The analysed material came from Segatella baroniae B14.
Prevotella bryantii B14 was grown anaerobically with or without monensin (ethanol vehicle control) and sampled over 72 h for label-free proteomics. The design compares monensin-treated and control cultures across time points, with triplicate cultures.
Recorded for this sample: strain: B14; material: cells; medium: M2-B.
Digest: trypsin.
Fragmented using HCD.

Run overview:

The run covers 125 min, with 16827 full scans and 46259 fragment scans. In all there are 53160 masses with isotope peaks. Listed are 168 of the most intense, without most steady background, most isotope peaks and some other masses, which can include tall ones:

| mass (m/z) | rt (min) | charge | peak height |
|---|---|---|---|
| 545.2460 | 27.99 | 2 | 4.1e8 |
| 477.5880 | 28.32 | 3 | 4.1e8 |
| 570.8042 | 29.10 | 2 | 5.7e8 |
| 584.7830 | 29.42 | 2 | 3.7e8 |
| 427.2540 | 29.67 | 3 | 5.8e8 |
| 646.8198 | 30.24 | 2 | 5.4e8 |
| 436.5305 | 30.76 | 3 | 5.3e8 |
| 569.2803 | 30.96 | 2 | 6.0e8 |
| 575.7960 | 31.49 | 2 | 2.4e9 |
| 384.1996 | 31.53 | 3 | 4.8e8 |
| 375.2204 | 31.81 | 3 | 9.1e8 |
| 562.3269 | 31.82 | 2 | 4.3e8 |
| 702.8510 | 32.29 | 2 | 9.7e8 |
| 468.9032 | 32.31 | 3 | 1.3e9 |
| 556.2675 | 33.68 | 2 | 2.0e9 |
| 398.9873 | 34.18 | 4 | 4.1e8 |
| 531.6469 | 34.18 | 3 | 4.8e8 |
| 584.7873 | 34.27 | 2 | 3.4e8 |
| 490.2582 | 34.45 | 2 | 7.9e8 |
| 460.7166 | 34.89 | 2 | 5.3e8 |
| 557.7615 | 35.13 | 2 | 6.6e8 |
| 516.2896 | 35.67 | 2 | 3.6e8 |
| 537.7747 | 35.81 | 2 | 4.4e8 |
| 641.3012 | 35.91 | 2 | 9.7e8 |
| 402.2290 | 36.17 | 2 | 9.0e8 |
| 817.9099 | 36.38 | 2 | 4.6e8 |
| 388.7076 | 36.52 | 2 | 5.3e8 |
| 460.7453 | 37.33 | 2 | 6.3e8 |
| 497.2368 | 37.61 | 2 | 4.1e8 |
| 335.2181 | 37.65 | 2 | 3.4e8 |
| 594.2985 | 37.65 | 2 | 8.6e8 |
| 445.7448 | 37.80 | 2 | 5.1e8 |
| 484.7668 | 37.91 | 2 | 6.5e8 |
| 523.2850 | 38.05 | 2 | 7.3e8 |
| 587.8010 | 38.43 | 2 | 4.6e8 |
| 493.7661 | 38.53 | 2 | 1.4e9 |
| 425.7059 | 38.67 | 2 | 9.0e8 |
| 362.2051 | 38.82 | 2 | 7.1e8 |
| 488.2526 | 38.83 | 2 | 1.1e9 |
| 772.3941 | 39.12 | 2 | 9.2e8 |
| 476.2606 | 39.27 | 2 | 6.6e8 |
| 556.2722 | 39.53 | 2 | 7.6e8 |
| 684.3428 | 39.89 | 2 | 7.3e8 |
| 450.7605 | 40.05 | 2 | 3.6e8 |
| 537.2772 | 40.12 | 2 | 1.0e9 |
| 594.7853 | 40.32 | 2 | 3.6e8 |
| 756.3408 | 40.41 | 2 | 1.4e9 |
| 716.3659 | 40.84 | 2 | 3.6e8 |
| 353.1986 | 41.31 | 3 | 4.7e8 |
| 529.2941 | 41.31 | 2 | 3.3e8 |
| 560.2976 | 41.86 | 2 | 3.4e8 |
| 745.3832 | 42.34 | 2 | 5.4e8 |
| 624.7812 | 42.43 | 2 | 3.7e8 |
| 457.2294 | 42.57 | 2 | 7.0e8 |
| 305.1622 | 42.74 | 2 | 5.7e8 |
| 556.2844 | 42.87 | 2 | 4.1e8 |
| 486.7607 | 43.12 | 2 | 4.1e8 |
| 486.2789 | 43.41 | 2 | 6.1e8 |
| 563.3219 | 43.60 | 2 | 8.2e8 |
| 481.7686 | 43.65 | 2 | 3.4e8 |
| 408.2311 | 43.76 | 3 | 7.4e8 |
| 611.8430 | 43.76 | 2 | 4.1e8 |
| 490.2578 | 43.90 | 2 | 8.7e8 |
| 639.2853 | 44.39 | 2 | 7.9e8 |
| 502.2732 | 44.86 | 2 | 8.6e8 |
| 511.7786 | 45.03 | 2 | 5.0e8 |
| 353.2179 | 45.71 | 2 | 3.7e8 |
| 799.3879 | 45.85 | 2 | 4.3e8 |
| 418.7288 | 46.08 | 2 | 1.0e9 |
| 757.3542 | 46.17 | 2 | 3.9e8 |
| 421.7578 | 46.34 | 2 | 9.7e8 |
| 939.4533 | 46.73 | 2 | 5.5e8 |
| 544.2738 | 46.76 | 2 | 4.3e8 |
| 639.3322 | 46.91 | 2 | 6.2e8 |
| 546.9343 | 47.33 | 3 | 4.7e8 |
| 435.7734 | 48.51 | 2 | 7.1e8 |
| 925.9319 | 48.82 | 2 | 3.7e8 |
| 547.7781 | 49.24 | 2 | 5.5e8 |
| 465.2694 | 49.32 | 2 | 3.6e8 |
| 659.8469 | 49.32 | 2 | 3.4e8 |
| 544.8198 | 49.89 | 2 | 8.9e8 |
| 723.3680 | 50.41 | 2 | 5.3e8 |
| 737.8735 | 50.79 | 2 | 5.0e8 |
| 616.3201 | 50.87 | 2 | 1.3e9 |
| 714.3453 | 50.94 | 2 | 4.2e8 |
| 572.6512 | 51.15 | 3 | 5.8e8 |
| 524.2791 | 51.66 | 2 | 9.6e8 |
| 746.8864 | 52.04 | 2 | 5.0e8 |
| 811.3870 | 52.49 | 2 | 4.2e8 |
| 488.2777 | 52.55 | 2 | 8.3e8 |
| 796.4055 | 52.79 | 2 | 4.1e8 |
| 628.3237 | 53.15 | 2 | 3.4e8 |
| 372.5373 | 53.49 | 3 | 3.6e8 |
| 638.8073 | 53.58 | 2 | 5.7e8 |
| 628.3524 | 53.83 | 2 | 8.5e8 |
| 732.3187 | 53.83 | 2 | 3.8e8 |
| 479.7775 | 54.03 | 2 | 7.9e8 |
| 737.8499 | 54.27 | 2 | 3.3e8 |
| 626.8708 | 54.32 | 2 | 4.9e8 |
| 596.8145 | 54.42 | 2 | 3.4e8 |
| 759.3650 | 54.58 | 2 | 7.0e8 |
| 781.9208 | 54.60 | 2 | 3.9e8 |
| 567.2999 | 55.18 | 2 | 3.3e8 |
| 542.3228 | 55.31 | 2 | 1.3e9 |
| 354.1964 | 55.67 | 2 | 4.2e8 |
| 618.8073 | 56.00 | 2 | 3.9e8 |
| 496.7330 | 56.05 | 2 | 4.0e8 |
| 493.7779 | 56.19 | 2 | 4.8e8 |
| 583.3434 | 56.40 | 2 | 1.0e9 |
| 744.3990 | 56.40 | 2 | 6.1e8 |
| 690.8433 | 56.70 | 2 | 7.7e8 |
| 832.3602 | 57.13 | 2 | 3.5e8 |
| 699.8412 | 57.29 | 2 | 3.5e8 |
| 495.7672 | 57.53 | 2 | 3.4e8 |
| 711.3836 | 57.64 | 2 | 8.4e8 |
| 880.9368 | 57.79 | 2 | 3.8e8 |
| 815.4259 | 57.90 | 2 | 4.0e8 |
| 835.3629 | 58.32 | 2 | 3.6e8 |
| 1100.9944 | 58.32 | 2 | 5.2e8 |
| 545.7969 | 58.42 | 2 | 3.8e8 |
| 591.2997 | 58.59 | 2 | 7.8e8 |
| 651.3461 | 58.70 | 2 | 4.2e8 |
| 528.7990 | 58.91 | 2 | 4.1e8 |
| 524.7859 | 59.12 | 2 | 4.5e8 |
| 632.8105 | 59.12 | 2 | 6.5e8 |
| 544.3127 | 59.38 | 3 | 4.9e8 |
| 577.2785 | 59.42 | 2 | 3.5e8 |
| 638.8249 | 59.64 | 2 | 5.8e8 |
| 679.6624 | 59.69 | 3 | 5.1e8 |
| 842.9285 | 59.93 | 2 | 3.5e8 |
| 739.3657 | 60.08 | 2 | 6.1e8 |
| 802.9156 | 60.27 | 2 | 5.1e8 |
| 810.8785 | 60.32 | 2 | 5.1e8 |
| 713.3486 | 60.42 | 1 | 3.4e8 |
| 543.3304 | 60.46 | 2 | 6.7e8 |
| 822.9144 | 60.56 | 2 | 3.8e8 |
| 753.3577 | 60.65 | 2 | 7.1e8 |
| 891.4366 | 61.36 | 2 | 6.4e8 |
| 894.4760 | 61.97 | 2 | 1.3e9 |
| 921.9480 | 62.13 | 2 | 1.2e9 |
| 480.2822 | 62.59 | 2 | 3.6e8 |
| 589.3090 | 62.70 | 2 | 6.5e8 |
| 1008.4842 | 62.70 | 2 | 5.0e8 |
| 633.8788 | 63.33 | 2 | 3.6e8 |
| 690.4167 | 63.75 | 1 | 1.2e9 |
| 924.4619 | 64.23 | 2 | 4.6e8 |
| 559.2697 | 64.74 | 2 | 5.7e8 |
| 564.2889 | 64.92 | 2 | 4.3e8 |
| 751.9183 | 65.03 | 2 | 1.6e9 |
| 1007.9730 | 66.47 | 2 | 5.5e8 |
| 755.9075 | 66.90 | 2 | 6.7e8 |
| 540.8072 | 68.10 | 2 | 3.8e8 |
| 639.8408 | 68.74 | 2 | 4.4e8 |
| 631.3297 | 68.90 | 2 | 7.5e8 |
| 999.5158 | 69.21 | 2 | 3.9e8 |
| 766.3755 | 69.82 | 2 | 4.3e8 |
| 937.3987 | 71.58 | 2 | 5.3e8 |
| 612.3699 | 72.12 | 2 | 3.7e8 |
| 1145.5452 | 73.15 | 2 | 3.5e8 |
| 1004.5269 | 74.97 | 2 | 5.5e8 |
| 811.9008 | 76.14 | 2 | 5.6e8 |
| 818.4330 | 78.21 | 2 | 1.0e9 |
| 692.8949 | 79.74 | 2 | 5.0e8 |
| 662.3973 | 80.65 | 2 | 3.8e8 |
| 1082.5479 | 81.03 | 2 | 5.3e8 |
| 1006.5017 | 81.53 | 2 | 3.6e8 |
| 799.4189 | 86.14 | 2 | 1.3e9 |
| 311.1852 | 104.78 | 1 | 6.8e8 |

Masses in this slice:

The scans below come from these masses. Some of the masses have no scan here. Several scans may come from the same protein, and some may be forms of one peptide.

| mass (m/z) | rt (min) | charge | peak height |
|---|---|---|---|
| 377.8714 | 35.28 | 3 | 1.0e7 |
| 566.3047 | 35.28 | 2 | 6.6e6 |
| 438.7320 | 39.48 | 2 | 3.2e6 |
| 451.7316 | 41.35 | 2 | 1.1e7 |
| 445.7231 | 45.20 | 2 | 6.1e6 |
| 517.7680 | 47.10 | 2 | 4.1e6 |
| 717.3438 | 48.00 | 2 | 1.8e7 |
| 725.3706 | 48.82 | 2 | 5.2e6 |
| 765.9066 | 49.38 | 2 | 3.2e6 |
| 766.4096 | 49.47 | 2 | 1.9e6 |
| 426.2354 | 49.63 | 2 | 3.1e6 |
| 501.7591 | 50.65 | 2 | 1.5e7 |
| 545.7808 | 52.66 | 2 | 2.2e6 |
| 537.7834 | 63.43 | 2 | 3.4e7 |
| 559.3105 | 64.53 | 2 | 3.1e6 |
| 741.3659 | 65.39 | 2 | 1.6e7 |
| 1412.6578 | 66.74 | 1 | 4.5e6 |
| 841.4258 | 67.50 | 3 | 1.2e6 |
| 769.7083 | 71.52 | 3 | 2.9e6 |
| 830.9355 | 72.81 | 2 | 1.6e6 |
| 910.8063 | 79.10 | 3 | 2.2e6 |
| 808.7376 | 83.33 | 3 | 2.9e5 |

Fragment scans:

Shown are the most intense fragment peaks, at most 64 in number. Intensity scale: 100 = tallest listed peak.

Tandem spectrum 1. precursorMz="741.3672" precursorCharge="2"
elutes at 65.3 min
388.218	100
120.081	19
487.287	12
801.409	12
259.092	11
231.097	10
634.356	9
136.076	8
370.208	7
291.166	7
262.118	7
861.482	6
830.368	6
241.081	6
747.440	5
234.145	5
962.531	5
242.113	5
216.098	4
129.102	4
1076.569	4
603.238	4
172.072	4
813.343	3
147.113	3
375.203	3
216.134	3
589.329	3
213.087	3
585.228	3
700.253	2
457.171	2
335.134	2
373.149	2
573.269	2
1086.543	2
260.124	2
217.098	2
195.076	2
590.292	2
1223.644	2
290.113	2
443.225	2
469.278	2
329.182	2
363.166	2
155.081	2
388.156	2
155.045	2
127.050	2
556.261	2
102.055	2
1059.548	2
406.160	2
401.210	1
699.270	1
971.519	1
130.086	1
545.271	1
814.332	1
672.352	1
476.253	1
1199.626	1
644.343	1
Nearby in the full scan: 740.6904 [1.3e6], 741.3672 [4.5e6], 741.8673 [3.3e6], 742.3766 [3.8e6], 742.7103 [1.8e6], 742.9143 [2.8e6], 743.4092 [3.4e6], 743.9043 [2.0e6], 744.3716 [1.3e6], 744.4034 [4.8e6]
Best hit: EEFNTNLFVPGSK [confident, 99%]
Protein: succinate dehydrogenase (PBR_0059, D8DXM6, Segatella baroniae)
Peak labels: 147.113 is y1 | 234.145 is y2 | 291.166 is y3 | 388.218 is y4 | 487.287 is y5 | 634.356 is y6 | 747.440 is y7 | 861.482 is y8 | 962.531 is y9 | 1076.569 is y10 | 1223.644 is y11 | 259.092 is b2 | 406.160 is b3 | 129.102 is y1-H2O | 130.086 is y1-NH3 | 216.134 is y2-H2O | 370.208 is y4-H2O | 469.278 is y5-H2O | 1059.548 is y10-NH3 | 241.081 is b2-H2O | 603.238 is b5-H2O | 830.368 is b7-H2O | 102.055 is a1 | 231.097 is a2 | 155.081 is PG internal | 216.098 is NT internal | 242.113 is PGS internal | 262.118 is FN internal | 329.182 is TNL internal | 363.166 is FNT internal | 375.203 is NLF internal | 443.225 is NTNL internal | 476.253 is TNLF internal | 120.081 is immonium F

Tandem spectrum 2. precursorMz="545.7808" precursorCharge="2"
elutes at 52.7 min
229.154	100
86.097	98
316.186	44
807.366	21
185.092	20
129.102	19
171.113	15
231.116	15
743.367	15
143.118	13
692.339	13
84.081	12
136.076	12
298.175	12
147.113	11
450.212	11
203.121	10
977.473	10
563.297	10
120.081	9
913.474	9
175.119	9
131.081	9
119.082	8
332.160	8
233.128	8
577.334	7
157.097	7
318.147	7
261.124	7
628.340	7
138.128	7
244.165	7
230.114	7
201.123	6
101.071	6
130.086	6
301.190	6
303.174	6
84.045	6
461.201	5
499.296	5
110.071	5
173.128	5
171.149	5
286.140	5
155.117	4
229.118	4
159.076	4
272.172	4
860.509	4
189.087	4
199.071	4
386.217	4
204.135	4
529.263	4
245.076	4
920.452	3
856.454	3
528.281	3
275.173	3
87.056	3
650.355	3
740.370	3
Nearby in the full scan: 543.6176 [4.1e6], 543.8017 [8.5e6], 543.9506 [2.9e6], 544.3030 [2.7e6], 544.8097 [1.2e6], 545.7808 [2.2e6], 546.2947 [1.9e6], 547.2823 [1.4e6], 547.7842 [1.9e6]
Best hit: LGLDEIM(ox)QR [confident, 99%]
Protein: succinate dehydrogenase (PBR_0059, D8DXM6, Segatella baroniae)
Peak labels: 175.119 is y1 | 303.174 is y2 | 450.212 is y3 | 563.297 is y4 | 692.339 is y5 | 807.366 is y6 | 920.452 is y7 | 977.473 is y8 | 171.113 is b2 | 386.217 is y3-CH4SO | 499.296 is y4-CH4SO | 628.340 is y5-CH4SO | 743.367 is y6-CH4SO | 856.454 is y7-CH4SO | 913.474 is y8-CH4SO | 143.118 is a2 | 286.140 is GLD internal | 84.045 is immonium E-H2O | 86.097 is immonium L/I | 101.071 is immonium Q

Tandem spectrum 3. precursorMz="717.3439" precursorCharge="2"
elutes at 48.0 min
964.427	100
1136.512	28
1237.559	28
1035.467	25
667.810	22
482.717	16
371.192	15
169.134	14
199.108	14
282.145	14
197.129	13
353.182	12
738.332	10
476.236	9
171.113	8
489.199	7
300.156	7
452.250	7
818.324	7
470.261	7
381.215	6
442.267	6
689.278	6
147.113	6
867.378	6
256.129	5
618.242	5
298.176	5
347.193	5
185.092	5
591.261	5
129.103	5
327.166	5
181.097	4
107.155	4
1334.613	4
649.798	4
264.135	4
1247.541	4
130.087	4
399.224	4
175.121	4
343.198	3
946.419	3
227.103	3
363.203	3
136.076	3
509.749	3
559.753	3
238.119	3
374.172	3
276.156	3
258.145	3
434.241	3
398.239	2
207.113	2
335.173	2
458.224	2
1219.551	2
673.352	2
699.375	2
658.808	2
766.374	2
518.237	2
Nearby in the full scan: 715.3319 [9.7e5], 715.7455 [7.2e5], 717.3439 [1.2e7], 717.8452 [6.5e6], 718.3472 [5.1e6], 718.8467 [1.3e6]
Best hit: VPTTAPEFDEAEK [confident, 99%]
Protein: succinate dehydrogenase (PBR_0059, D8DXM6, Segatella baroniae)
Peak labels: 147.113 is y1 | 276.156 is y2 | 347.193 is y3 | 476.236 is y4 | 591.261 is y5 | 738.332 is y6 | 867.378 is y7 | 964.427 is y8 | 482.717 is y8²⁺ | 1035.467 is y9 | 518.237 is y9²⁺ | 1136.512 is y10 | 1237.559 is y11 | 1334.613 is y12 | 667.810 is y12²⁺ | 197.129 is b2 | 298.176 is b3 | 399.224 is b4 | 470.261 is b5 | 129.103 is y1-H2O | 130.087 is y1-NH3 | 258.145 is y2-H2O | 458.224 is y4-H2O | 946.419 is y8-H2O | 559.753 is y10-H2O²⁺ | 1219.551 is y11-H2O | 658.808 is y12-H2O²⁺ | 381.215 is b4-H2O | 452.250 is b5-H2O | 169.134 is a2 | 442.267 is a5 | 171.113 is PT-CO internal | 181.097 is PT-H2O internal | 199.108 is PT internal | 227.103 is PE internal | 282.145 is PTT-H2O internal | 300.156 is PTT internal | 371.192 is PTTA internal | 374.172 is PEF internal | 489.199 is PEFD internal | 618.242 is PEFDE internal | 689.278 is PEFDEA internal

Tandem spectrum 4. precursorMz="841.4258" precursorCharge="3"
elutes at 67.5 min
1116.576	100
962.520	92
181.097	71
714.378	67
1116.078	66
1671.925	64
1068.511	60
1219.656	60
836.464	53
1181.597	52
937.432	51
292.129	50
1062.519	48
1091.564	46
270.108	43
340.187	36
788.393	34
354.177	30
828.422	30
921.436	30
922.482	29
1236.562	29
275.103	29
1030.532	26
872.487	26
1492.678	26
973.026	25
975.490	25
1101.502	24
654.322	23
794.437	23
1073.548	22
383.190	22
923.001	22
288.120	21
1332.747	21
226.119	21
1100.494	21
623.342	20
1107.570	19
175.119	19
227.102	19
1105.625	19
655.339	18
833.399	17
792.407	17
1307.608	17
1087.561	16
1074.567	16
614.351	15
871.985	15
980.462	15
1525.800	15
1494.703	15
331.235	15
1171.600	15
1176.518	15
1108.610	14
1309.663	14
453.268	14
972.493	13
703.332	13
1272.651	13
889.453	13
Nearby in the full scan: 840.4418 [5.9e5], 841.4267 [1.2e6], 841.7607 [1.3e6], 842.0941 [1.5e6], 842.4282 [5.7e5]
Best hit: YQGNDTTAPELIKEPLEYEAIK [confident, 99%]
Protein: succinate dehydrogenase (PBR_0059, D8DXM6, Segatella baroniae)
Peak labels: 331.235 is y3 | 623.342 is y5 | 962.520 is y8 | 1091.564 is y9 | 1219.656 is y10 | 1332.747 is y11 | 1671.925 is y14 | 836.464 is y14²⁺ | 871.985 is y15²⁺ | 973.026 is y17²⁺ | 1030.532 is y18²⁺ | 1087.561 is y19²⁺ | 1116.078 is y20²⁺ | 292.129 is b2 | 1073.548 is y9-H2O | 1107.570 is y20-NH3²⁺ | 1171.600 is y21-NH3²⁺ | 275.103 is b2-NH3 | 340.187 is PEL internal | 453.268 is PELI internal | 703.332 is PLEYEA internal | 872.487 is y15²⁺ isotope | 1116.576 is y20²⁺ isotope

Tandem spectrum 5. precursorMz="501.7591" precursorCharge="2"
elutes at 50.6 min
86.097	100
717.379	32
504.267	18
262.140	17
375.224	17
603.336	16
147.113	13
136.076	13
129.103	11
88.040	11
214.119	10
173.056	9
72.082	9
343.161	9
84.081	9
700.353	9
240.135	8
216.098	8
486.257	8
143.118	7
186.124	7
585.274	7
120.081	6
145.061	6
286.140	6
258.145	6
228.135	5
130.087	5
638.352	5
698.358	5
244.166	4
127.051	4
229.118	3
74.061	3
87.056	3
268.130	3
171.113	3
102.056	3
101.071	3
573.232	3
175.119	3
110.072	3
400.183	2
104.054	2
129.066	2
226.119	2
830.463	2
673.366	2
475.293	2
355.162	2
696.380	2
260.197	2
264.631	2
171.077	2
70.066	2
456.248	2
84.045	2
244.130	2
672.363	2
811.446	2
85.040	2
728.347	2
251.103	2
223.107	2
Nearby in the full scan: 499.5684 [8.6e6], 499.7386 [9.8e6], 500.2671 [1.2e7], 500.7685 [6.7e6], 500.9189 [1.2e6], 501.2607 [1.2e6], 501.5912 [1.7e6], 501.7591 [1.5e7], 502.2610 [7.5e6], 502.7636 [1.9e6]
Best hit: DGLNVELDK [confident, 99%]
Protein: succinate dehydrogenase (PBR_0059, D8DXM6, Segatella baroniae)
Peak labels: 147.113 is y1 | 262.140 is y2 | 375.224 is y3 | 504.267 is y4 | 603.336 is y5 | 717.379 is y6 | 830.463 is y7 | 173.056 is b2 | 286.140 is b3 | 400.183 is b4 | 129.103 is y1-H2O | 130.087 is y1-NH3 | 244.130 is y2-H2O | 486.257 is y4-H2O | 700.353 is y6-NH3 | 268.130 is b3-H2O | 88.040 is a1 | 145.061 is a2 | 258.145 is a3 | 143.118 is GL-CO internal | 171.113 is GL internal | 186.124 is NV-CO internal | 214.119 is NV internal | 228.135 is LN internal | 229.118 is VE internal | 343.161 is NVE internal | 456.248 is LNVE internal | 72.082 is immonium V | 84.045 is immonium E-H2O | 84.081 is immonium K-NH3 | 86.097 is immonium L/I | 87.056 is immonium N | 102.056 is immonium E

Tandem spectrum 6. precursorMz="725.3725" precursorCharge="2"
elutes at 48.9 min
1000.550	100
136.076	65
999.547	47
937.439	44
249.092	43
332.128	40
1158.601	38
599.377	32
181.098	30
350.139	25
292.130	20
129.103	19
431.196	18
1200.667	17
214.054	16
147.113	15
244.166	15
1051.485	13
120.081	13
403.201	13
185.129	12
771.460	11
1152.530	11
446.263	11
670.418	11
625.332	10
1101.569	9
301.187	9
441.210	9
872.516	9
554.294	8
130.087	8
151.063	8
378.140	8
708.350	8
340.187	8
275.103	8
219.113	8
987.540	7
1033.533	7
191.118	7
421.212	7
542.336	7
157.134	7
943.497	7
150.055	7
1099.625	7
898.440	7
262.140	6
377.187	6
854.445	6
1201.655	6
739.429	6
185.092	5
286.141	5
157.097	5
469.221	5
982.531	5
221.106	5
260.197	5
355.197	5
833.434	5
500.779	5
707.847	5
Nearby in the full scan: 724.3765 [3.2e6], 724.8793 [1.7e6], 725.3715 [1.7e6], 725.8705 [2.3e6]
Best hit: YQGNDTTAPELIK [probable, 90%]
Protein: succinate dehydrogenase (PBR_0059, D8DXM6, Segatella baroniae)
Peak labels: 147.113 is y1 | 260.197 is y2 | 599.377 is y5 | 670.418 is y6 | 771.460 is y7 | 872.516 is y8 | 987.540 is y9 | 1101.569 is y10 | 1158.601 is y11 | 292.130 is b2 | 129.103 is y1-H2O | 130.087 is y1-NH3 | 275.103 is b2-NH3 | 332.128 is b3-NH3 | 340.187 is PEL internal | 136.076 is immonium Y

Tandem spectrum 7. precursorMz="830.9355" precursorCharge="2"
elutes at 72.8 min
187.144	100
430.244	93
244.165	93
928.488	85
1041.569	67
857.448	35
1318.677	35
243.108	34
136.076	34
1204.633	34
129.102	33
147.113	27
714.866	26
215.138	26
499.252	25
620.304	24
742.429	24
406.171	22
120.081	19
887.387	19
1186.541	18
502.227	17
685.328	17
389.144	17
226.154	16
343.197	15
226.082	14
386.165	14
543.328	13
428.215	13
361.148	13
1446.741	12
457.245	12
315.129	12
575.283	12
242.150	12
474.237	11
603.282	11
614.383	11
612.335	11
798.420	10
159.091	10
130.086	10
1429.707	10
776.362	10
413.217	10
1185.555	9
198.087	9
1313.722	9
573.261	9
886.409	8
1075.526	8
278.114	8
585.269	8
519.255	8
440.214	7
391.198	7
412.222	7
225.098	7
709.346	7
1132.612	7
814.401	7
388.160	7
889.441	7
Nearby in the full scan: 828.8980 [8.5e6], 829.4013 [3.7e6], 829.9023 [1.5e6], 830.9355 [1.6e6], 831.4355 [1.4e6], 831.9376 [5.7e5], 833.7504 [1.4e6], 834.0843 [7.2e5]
Best hit: TIQNYLADQAIWPK [confident, 99%]
Protein: succinate dehydrogenase (PBR_0059, D8DXM6, Segatella baroniae)
Peak labels: 147.113 is y1 | 244.165 is y2 | 430.244 is y3 | 543.328 is y4 | 742.429 is y6 | 857.448 is y7 | 928.488 is y8 | 1041.569 is y9 | 1204.633 is y10 | 1318.677 is y11 | 1446.741 is y12 | 215.138 is b2 | 343.197 is b3 | 457.245 is b4 | 620.304 is b5 | 129.102 is y1-H2O | 130.086 is y1-NH3 | 226.154 is y2-H2O | 413.217 is y3-NH3 | 1429.707 is y12-NH3 | 714.866 is y12-H2O²⁺ | 440.214 is b4-NH3 | 603.282 is b5-NH3 | 187.144 is a2 | 242.150 is IQ internal | 243.108 is QN internal | 278.114 is NY internal | 315.129 is ADQ internal | 386.165 is ADQA internal | 391.198 is NYL internal | 406.171 is QNY internal | 428.215 is LADQ internal | 519.255 is IQNY internal | 136.076 is immonium Y | 159.091 is immonium W

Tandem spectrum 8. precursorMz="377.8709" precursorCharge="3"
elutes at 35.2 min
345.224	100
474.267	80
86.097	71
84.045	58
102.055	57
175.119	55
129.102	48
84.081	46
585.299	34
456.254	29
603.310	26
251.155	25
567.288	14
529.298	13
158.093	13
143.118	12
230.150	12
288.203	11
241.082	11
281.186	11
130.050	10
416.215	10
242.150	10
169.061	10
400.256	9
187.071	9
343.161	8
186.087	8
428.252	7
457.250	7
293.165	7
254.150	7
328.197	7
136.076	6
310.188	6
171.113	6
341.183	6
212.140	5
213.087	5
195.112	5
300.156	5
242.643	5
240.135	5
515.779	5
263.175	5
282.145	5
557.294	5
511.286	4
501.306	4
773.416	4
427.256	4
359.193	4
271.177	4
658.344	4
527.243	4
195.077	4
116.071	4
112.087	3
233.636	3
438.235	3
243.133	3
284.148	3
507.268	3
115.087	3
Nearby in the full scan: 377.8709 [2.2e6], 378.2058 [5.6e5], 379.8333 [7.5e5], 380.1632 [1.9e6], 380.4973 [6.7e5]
Best hit: TKEGLEEGLR [confident, 99%]
Protein: succinate dehydrogenase (PBR_0059, D8DXM6, Segatella baroniae)
Peak labels: 175.119 is y1 | 288.203 is y2 | 345.224 is y3 | 474.267 is y4 | 603.310 is y5 | 773.416 is y7 | 515.779 is y9²⁺ | 230.150 is b2 | 359.193 is b3 | 416.215 is b4 | 529.298 is b5 | 658.344 is b6 | 158.093 is y1-NH3 | 271.177 is y2-NH3 | 328.197 is y3-NH3 | 456.254 is y4-H2O | 585.299 is y5-H2O | 507.268 is y9-NH3²⁺ | 212.140 is b2-H2O | 341.183 is b3-H2O | 511.286 is b5-H2O | 501.306 is a5 | 143.118 is GL-CO internal | 169.061 is EG-H2O internal | 171.113 is GL internal | 187.071 is EG internal | 243.133 is LE internal | 282.145 is EGL-H2O internal | 300.156 is EGL internal | 428.252 is KEGL internal | 84.045 is immonium E-H2O | 84.081 is immonium K-NH3 | 86.097 is immonium L/I | 102.055 is immonium E | 112.087 is immonium R-NH3

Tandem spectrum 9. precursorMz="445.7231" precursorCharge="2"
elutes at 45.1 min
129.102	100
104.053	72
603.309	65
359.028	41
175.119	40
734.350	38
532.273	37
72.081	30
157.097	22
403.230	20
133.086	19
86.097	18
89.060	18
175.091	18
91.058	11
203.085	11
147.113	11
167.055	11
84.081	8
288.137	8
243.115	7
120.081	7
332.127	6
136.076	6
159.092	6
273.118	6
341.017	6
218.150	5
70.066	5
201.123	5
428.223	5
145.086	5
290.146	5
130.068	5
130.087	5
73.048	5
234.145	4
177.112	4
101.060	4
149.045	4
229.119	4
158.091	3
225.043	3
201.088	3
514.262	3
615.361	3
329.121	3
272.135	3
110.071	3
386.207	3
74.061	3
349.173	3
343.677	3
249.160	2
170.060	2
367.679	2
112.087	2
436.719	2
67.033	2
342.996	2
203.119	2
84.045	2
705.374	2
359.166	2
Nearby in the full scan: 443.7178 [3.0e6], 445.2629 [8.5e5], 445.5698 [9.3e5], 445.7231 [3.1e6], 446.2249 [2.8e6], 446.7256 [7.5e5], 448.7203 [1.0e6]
Best hit: GVMAEIDR [confident, 99%]
Protein: succinate dehydrogenase (PBR_0059, D8DXM6, Segatella baroniae)
Peak labels: 175.119 is y1 | 290.146 is y2 | 403.230 is y3 | 532.273 is y4 | 603.309 is y5 | 734.350 is y6 | 367.679 is y6²⁺ | 157.097 is b2 | 288.137 is b3 | 158.091 is y1-NH3 | 272.135 is y2-H2O | 273.118 is y2-NH3 | 386.207 is y3-NH3 | 514.262 is y4-H2O | 359.166 is y6-NH3²⁺ | 129.102 is a2 | 436.719 is prec-H2O²⁺ | 175.091 is MA-CO internal | 201.088 is AE internal | 201.123 is ID-CO internal | 203.085 is MA internal | 229.119 is ID internal | 332.127 is MAE internal | 72.081 is immonium V | 84.045 is immonium E-H2O | 86.097 is immonium L/I | 104.053 is immonium M | 112.087 is immonium R-NH3

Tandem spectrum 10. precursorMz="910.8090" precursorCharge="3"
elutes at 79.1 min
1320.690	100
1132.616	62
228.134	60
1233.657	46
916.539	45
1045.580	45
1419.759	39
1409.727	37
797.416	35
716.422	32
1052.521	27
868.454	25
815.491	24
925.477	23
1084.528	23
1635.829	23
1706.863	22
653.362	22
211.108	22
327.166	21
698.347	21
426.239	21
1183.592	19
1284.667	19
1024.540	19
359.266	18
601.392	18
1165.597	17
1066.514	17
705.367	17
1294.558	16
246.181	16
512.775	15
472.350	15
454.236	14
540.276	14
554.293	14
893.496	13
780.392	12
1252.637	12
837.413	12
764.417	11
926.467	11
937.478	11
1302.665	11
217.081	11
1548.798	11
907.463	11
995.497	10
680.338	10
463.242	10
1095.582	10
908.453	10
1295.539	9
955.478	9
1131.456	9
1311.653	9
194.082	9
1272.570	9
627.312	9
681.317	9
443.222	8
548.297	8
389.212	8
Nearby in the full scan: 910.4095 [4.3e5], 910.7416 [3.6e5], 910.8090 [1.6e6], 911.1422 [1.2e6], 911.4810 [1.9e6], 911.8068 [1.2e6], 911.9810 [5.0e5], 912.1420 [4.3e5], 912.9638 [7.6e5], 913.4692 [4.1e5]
Best hit: VQPSAAVNSAVASEVSTSETVDELLVK [confident, 99%]
Protein: beta-galactosidase (PBR_1221, D8DV21, Segatella baroniae)
Peak labels: 246.181 is y2 | 359.266 is y3 | 472.350 is y4 | 601.392 is y5 | 716.422 is y6 | 815.491 is y7 | 916.539 is y8 | 1045.580 is y9 | 1132.616 is y10 | 1233.657 is y11 | 1320.690 is y12 | 1419.759 is y13 | 1548.798 is y14 | 1635.829 is y15 | 1706.863 is y16 | 228.134 is b2 | 554.293 is b6 | 653.362 is b7 | 925.477 is b10 | 1024.540 is b11 | 1095.582 is b12 | 1311.653 is b14 | 211.108 is b2-NH3 | 837.413 is b9-NH3 | 907.463 is b10-H2O | 908.453 is b10-NH3 | 1165.597 is b13-NH3 | 217.081 is SE internal | 327.166 is PSAA internal | 540.276 is PSAAVN internal

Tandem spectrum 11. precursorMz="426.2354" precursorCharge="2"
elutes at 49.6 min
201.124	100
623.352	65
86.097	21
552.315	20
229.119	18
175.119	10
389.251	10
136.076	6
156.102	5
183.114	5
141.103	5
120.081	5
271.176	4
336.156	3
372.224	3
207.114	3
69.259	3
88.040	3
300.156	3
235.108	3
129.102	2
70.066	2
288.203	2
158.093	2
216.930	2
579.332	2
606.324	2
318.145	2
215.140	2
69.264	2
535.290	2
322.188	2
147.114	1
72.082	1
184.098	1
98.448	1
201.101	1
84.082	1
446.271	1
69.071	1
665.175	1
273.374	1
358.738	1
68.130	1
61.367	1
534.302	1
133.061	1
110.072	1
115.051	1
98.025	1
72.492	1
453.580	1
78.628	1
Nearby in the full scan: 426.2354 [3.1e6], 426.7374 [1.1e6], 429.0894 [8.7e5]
Best hit: DIAYTLR [confident, 99%]
Protein: beta-galactosidase (PBR_1221, D8DV21, Segatella baroniae)
Peak labels: 175.119 is y1 | 288.203 is y2 | 389.251 is y3 | 552.315 is y4 | 623.352 is y5 | 229.119 is b2 | 300.156 is b3 | 158.093 is y1-NH3 | 271.176 is y2-NH3 | 372.224 is y3-NH3 | 534.302 is y4-H2O | 535.290 is y4-NH3 | 606.324 is y5-NH3 | 88.040 is a1 | 201.124 is a2 | 207.114 is AY-CO internal | 215.140 is TL internal | 235.108 is AY internal | 318.145 is AYT-H2O internal | 336.156 is AYT internal | 86.097 is immonium L/I | 136.076 is immonium Y

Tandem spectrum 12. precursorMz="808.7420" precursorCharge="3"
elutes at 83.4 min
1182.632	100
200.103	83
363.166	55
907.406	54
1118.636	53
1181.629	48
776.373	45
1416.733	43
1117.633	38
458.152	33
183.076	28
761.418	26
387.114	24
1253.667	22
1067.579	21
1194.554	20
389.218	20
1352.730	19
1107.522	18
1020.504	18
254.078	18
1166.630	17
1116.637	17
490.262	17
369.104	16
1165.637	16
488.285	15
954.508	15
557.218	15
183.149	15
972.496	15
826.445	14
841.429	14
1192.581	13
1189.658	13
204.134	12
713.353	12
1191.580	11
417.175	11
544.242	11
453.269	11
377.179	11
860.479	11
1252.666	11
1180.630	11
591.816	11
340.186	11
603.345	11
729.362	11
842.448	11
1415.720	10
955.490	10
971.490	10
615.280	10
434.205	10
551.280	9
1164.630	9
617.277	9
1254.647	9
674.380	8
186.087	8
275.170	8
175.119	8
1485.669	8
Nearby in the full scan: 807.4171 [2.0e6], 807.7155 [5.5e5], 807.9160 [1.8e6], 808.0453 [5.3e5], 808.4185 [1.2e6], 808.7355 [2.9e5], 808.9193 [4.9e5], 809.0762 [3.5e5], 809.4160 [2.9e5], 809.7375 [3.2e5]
Best hit: GQTGQQLLLGAYSSLMC(cam)QVNAGK [probable, 90%]
Protein: succinate dehydrogenase (PBR_0059, D8DXM6, Segatella baroniae)
Peak labels: 204.134 is y2 | 275.170 is y3 | 389.218 is y4 | 488.285 is y5 | 776.373 is y7 | 907.406 is y8 | 1020.504 is y9 | 1107.522 is y10 | 1194.554 is y11 | 1485.669 is y14 | 186.087 is b2 | 713.353 is b7 | 826.445 is b8 | 1067.579 is b11
Apparently also in the isolation window: AQYAPIELIASYM(ox)K, 2+, precursor 807.41. Ions: 200.103 is b2 | 363.166 is b3 | 434.205 is b4 | 544.242 is y4 | 615.280 is y5 | 1180.630 is y10

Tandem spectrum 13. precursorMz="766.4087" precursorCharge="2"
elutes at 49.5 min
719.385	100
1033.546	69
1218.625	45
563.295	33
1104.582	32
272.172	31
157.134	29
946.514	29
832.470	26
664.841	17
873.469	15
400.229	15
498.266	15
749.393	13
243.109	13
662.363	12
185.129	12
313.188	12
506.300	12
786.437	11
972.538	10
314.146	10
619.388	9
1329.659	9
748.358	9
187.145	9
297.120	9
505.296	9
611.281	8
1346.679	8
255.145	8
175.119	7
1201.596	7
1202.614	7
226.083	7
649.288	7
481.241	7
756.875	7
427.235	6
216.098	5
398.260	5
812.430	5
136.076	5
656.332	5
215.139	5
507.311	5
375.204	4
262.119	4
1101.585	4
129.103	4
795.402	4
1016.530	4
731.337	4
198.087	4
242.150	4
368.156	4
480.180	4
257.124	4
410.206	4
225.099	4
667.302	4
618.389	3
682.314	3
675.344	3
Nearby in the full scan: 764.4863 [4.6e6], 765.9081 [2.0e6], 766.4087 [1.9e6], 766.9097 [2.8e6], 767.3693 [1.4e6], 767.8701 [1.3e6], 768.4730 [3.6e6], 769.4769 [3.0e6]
Best hit: AIQNASNIGVYQPR isolated at M+1 [confident, 99%]
Protein: beta-galactosidase (PBR_1221, D8DV21, Segatella baroniae)
Peak labels: 175.119 is y1 | 272.172 is y2 | 400.229 is y3 | 563.295 is y4 | 662.363 is y5 | 719.385 is y6 | 832.470 is y7 | 946.514 is y8 | 1033.546 is y9 | 1104.582 is y10 | 1218.625 is y11 | 1346.679 is y12 | 185.129 is b2 | 313.188 is b3 | 427.235 is b4 | 498.266 is b5 | 812.430 is b8 | 255.145 is y2-NH3 | 1201.596 is y11-NH3 | 1329.659 is y12-NH3 | 664.841 is y12-H2O²⁺ | 410.206 is b4-NH3 | 481.241 is b5-NH3 | 682.314 is b7-NH3 | 795.402 is b8-NH3 | 157.134 is a2 | 242.150 is IQ internal | 243.109 is QN internal | 314.146 is QNA internal | 136.076 is immonium Y

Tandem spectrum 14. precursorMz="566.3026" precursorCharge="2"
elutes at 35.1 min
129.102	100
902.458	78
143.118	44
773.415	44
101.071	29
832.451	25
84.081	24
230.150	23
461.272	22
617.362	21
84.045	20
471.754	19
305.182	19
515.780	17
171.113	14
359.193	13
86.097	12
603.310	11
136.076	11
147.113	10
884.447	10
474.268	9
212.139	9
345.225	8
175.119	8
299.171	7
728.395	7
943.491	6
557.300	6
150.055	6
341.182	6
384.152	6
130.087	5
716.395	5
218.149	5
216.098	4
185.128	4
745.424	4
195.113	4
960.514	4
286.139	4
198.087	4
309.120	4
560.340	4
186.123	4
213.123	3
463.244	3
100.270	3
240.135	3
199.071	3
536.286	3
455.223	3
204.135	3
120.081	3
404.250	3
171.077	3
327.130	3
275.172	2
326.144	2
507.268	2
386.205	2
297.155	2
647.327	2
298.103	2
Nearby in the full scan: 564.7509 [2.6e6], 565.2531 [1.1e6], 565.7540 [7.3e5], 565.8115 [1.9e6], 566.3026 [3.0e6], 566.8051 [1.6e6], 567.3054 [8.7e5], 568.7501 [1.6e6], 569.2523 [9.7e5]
Same neutral mass as scan 8, in a different charge state and at about the same time. Recurring here: scan 8's b2, b3, y1, y3, y4, y5, y7 and y9²⁺.
Best hit: TKEGLEEGLR [confident, 99%]
Protein: succinate dehydrogenase (PBR_0059, D8DXM6, Segatella baroniae)
Peak labels: 175.119 is y1 | 345.225 is y3 | 474.268 is y4 | 603.310 is y5 | 716.395 is y6 | 773.415 is y7 | 902.458 is y8 | 515.780 is y9²⁺ | 230.150 is b2 | 359.193 is b3 | 884.447 is y8-H2O | 507.268 is y9-NH3²⁺ | 212.139 is b2-H2O | 213.123 is b2-NH3 | 341.182 is b3-H2O | 557.300 is prec-H2O²⁺ | 84.045 is immonium E-H2O | 84.081 is immonium K-NH3 | 86.097 is immonium L/I
Apparently also in the isolation window: GIQSQGVGVSAK, 2+, precursor 565.81. Ions: 147.113 is y1 | 171.113 is b2 | 218.149 is y2 | 299.171 is b3 | 305.182 is y3 | 386.205 is b4 | 404.250 is y4 | 461.272 is y5 | 560.340 is y6 | 617.362 is y7 | 745.424 is y8 | 832.451 is y9 | 960.514 is y10

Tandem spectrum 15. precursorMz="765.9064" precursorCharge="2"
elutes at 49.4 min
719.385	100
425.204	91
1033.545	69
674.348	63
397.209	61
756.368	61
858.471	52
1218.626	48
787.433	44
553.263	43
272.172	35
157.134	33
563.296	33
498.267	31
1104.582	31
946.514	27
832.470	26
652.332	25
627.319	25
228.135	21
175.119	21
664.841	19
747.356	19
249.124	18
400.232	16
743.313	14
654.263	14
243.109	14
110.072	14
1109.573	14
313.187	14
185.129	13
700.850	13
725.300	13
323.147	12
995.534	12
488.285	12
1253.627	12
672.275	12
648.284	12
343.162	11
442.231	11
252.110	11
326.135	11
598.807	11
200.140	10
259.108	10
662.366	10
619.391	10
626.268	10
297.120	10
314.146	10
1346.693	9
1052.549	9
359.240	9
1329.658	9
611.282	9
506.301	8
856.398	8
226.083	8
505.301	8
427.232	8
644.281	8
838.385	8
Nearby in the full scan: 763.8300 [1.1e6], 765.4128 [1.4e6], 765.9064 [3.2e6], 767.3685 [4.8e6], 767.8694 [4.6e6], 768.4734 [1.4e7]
Best hit: AIQNASNIGVYQPR [confident, 99%]
Protein: beta-galactosidase (PBR_1221, D8DV21, Segatella baroniae)
Peak labels: 175.119 is y1 | 272.172 is y2 | 400.232 is y3 | 563.296 is y4 | 662.366 is y5 | 719.385 is y6 | 832.470 is y7 | 946.514 is y8 | 1033.545 is y9 | 1104.582 is y10 | 1218.626 is y11 | 1346.693 is y12 | 185.129 is b2 | 313.187 is b3 | 427.232 is b4 | 498.267 is b5 | 1329.658 is y12-NH3 | 664.841 is y12-H2O²⁺ | 157.134 is a2 | 314.146 is QNA internal

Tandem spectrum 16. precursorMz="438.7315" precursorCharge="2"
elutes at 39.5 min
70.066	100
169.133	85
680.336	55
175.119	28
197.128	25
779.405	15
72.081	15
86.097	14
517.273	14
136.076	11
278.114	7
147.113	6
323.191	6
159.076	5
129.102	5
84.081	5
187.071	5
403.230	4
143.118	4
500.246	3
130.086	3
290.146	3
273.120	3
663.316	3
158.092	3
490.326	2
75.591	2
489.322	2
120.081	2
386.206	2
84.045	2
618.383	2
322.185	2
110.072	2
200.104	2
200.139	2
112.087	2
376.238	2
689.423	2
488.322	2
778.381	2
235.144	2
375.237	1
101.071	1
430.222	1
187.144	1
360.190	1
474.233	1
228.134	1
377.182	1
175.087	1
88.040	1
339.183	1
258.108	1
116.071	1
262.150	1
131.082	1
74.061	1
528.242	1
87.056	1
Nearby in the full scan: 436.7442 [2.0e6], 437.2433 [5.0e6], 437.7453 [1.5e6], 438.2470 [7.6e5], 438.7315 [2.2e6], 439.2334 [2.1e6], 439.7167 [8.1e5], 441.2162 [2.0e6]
Best hit: PVYNIDR [confident, 99%]
Protein: beta-galactosidase (PBR_1221, D8DV21, Segatella baroniae)
Peak labels: 175.119 is y1 | 290.146 is y2 | 403.230 is y3 | 517.273 is y4 | 680.336 is y5 | 779.405 is y6 | 197.128 is b2 | 360.190 is b3 | 474.233 is b4 | 158.092 is y1-NH3 | 273.120 is y2-NH3 | 386.206 is y3-NH3 | 500.246 is y4-NH3 | 663.316 is y5-NH3 | 169.133 is a2 | 430.222 is prec-NH3²⁺ | 200.139 is NI-CO internal | 228.134 is NI internal | 278.114 is YN internal | 377.182 is VYN internal | 70.066 is immonium P | 72.081 is immonium V | 86.097 is immonium L/I | 87.056 is immonium N | 88.040 is immonium D | 112.087 is immonium R-NH3 | 136.076 is immonium Y

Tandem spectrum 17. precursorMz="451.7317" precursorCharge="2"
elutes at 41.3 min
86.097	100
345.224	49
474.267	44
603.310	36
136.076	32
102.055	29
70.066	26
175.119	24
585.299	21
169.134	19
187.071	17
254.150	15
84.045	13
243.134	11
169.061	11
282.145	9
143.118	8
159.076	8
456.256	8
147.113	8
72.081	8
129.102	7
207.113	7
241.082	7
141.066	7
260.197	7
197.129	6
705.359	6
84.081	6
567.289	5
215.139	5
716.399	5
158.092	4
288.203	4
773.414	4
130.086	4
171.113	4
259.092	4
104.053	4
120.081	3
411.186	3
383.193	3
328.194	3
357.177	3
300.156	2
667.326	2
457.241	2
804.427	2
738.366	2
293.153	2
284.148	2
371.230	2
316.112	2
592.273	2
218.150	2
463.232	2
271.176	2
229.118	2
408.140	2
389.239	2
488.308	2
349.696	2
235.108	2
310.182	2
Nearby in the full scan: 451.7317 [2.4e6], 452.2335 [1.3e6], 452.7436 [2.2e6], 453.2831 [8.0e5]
Relative to scan 14, the neutral mass is about 229.14 Da lighter. The peaks in common include that scan's y1, y3, y4, y5, y6 and y7.
Best hit: EGLEEGLR [confident, 99%]
Protein: succinate dehydrogenase (PBR_0059, D8DXM6, Segatella baroniae)
Peak labels: 175.119 is y1 | 288.203 is y2 | 345.224 is y3 | 474.267 is y4 | 603.310 is y5 | 716.399 is y6 | 773.414 is y7 | 187.071 is b2 | 300.156 is b3 | 158.092 is y1-NH3 | 271.176 is y2-NH3 | 328.194 is y3-NH3 | 456.256 is y4-H2O | 457.241 is y4-NH3 | 585.299 is y5-H2O | 293.153 is y5-H2O²⁺ | 349.696 is y6-H2O²⁺ | 169.061 is b2-H2O | 282.145 is b3-H2O | 411.186 is b4-H2O | 102.055 is a1 | 159.076 is a2 | 143.118 is GL-CO internal | 171.113 is GL internal | 215.139 is LE-CO internal | 241.082 is EE-H2O internal | 243.134 is LE internal | 259.092 is EE internal | 316.112 is EEG internal | 84.045 is immonium E-H2O | 86.097 is immonium L/I

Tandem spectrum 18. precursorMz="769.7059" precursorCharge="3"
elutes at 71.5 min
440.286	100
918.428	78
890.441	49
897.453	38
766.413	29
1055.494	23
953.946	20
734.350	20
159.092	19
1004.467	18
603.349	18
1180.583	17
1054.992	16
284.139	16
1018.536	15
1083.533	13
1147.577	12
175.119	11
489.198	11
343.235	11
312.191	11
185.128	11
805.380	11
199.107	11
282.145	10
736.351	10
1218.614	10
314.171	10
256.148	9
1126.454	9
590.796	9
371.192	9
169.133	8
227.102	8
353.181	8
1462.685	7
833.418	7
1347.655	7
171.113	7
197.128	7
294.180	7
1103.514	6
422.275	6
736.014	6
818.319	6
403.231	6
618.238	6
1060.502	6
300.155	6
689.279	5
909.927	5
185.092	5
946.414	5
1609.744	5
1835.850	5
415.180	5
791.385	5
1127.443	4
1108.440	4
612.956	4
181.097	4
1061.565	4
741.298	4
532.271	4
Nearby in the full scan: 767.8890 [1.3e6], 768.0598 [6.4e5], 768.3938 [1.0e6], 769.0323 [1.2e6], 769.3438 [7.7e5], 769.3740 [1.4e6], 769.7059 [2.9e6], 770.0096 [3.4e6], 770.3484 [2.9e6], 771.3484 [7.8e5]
Best hit: VPTTAPEFDEAEKGVMAEIDR isolated at M+2 [confident, 99%]
Protein: succinate dehydrogenase (PBR_0059, D8DXM6, Segatella baroniae)
Peak labels: 175.119 is y1 | 403.231 is y3 | 532.271 is y4 | 734.350 is y6 | 833.418 is y7 | 890.441 is y8 | 1018.536 is y9 | 1147.577 is y10 | 1218.614 is y11 | 1347.655 is y12 | 1462.685 is y13 | 1609.744 is y14 | 805.380 is y14²⁺ | 1835.850 is y16 | 918.428 is y16²⁺ | 953.946 is y17²⁺ | 1004.467 is y18²⁺ | 1054.992 is y19²⁺ | 1103.514 is y20²⁺ | 736.014 is y20³⁺ | 197.128 is b2 | 169.133 is a2 | 282.145 is PTT-H2O internal | 300.155 is PTT internal | 314.171 is AEI internal | 371.192 is PTTA internal | 489.198 is PEFD internal | 618.238 is PEFDE internal | 689.279 is PEFDEA internal | 736.351 is y20³⁺ isotope | 1055.494 is y19²⁺ isotope

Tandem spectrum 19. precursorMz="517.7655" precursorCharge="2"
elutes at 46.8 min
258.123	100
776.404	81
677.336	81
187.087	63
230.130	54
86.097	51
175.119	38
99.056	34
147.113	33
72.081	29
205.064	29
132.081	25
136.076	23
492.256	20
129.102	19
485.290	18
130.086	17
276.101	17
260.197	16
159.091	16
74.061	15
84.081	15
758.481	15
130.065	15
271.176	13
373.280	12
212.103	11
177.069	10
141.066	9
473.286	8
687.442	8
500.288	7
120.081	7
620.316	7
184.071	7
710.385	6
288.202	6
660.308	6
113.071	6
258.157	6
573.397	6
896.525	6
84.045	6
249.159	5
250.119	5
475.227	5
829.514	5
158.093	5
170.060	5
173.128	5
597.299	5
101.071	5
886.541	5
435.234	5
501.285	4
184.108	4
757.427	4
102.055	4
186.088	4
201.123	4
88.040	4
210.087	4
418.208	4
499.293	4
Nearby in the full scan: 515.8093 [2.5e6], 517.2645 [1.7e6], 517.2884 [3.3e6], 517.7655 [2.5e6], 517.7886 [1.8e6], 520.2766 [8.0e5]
Best hit: AWVGQGPYR isolated at M+1 [confident, 99%]
Protein: beta-galactosidase (PBR_1221, D8DV21, Segatella baroniae)
Peak labels: 175.119 is y1 | 435.234 is y3 | 492.256 is y4 | 620.316 is y5 | 677.336 is y6 | 776.404 is y7 | 258.123 is b2 | 158.093 is y1-NH3 | 418.208 is y3-NH3 | 475.227 is y4-NH3 | 660.308 is y6-NH3 | 230.130 is a2 | 186.088 is GQ internal | 72.081 is immonium V | 84.045 is immonium Q-NH3 | 101.071 is immonium Q | 136.076 is immonium Y | 159.091 is immonium W

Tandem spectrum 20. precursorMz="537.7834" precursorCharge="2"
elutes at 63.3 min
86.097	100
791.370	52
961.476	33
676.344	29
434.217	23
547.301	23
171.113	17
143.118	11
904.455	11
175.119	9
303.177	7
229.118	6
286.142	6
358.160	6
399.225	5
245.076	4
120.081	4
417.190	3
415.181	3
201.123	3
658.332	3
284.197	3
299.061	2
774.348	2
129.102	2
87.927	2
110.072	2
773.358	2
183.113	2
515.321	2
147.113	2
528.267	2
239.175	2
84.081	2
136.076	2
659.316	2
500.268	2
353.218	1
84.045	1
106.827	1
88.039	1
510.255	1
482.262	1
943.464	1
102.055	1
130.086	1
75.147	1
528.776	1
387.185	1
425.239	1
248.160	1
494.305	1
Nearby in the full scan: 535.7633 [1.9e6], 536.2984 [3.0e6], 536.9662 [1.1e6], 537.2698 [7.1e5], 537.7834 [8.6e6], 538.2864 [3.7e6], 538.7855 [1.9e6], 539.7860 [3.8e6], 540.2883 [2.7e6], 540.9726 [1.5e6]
Compared with scan 2, the neutral mass is about 15.99 Da lighter. The peaks in common include that scan's b2, y1 and y2. Shifted by that mass: that scan's y3 to 434.217, y4 to 547.301, y5 to 676.344, y6 to 791.370, y7 to 904.455.
Best hit: LGLDEIMQR [confident, 99%]
Protein: succinate dehydrogenase (PBR_0059, D8DXM6, Segatella baroniae)
Peak labels: 175.119 is y1 | 303.177 is y2 | 434.217 is y3 | 547.301 is y4 | 676.344 is y5 | 791.370 is y6 | 904.455 is y7 | 961.476 is y8 | 171.113 is b2 | 284.197 is b3 | 399.225 is b4 | 528.267 is b5 | 417.190 is y3-NH3 | 658.332 is y5-H2O | 659.316 is y5-NH3 | 773.358 is y6-H2O | 774.348 is y6-NH3 | 387.185 is y6-H2O²⁺ | 943.464 is y8-H2O | 510.255 is b5-H2O | 143.118 is a2 | 500.268 is a5 | 528.776 is prec-H2O²⁺ | 201.123 is LD-CO internal | 229.118 is LD internal | 245.076 is DE internal | 286.142 is GLD internal | 358.160 is LDE internal | 415.181 is GLDE internal | 84.045 is immonium E-H2O | 86.097 is immonium L/I | 88.039 is immonium D | 102.055 is immonium E

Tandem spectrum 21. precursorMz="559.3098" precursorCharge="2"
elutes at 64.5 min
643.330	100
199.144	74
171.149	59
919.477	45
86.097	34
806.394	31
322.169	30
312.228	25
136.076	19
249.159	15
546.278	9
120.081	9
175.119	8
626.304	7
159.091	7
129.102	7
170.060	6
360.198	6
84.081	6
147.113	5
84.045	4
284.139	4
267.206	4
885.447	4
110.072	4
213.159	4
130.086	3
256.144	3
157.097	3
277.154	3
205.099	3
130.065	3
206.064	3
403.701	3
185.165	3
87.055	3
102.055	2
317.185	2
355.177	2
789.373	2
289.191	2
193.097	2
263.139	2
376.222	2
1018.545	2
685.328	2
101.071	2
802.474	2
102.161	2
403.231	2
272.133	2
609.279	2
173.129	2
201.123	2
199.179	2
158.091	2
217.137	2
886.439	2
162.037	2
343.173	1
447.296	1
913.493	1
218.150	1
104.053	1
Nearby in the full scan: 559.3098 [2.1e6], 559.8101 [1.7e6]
Best hit: VVLYPWANR [confident, 99%]
Protein: beta-galactosidase (PBR_1221, D8DV21, Segatella baroniae)
Peak labels: 175.119 is y1 | 360.198 is y3 | 546.278 is y4 | 643.330 is y5 | 322.169 is y5²⁺ | 806.394 is y6 | 403.701 is y6²⁺ | 919.477 is y7 | 1018.545 is y8 | 199.144 is b2 | 312.228 is b3 | 158.091 is y1-NH3 | 272.133 is y2-NH3 | 343.173 is y3-NH3 | 626.304 is y5-NH3 | 789.373 is y6-NH3 | 171.149 is a2 | 185.165 is VL-CO internal | 213.159 is VL internal | 249.159 is LY-CO internal | 256.144 is PW-CO internal | 277.154 is LY internal | 284.139 is PW internal | 355.177 is PWA internal | 376.222 is VLY internal | 86.097 is immonium L/I | 87.055 is immonium N | 136.076 is immonium Y | 159.091 is immonium W

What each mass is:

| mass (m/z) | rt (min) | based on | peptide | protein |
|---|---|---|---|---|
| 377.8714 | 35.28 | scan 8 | TKEGLEEGLR | succinate dehydrogenase (D8DXM6) |
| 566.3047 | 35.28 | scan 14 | TKEGLEEGLR | succinate dehydrogenase (D8DXM6) |
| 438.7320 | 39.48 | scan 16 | PVYNIDR | beta-galactosidase (D8DV21) |
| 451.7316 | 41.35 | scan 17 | EGLEEGLR | succinate dehydrogenase (D8DXM6) |
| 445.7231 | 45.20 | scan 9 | GVMAEIDR | succinate dehydrogenase (D8DXM6) |
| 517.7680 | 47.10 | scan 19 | AWVGQGPYR isolated at M+1 | beta-galactosidase (D8DV21) |
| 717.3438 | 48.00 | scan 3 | VPTTAPEFDEAEK | succinate dehydrogenase (D8DXM6) |
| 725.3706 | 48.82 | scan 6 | YQGNDTTAPELIK | succinate dehydrogenase (D8DXM6) |
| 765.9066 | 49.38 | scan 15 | AIQNASNIGVYQPR | beta-galactosidase (D8DV21) |
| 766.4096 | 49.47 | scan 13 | AIQNASNIGVYQPR isolated at M+1 | beta-galactosidase (D8DV21) |
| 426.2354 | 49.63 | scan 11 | DIAYTLR | beta-galactosidase (D8DV21) |
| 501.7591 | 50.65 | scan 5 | DGLNVELDK | succinate dehydrogenase (D8DXM6) |
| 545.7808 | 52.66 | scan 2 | LGLDEIM(ox)QR | succinate dehydrogenase (D8DXM6) |
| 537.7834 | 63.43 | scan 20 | LGLDEIMQR | succinate dehydrogenase (D8DXM6) |
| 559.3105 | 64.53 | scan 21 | VVLYPWANR | beta-galactosidase (D8DV21) |
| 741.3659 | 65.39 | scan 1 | EEFNTNLFVPGSK | succinate dehydrogenase (D8DXM6) |
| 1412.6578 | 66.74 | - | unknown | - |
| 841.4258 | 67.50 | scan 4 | YQGNDTTAPELIKEPLEYEAIK | succinate dehydrogenase (D8DXM6) |
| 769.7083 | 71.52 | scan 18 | VPTTAPEFDEAEKGVMAEIDR isolated at M+2 | succinate dehydrogenase (D8DXM6) |
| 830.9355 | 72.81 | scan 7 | TIQNYLADQAIWPK | succinate dehydrogenase (D8DXM6) |
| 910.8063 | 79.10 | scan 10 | VQPSAAVNSAVASEVSTSETVDELLVK | beta-galactosidase (D8DV21) |
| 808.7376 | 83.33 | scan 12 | GQTGQQLLLGAYSSLMC(cam)QVNAGK | succinate dehydrogenase (D8DXM6) |

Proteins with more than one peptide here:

- Scans 1, 2, 3, 4, 5, 6, 7, 8, 9, 12, 14, 17, 18 and 20: 12 peptides of succinate dehydrogenase (PBR_0059, D8DXM6, Segatella baroniae). These scans cover residues 161-183, 373-381, 474-508, 538-547, 554-575 and 630-651 of its 659 residues.
- Scans 10, 11, 13, 15, 16, 19 and 21: 6 peptides of beta-galactosidase (PBR_1221, D8DV21, Segatella baroniae). These scans cover residues 182-188, 422-430, 549-555, 635-661, 797-805 and 860-873 of its 929 residues.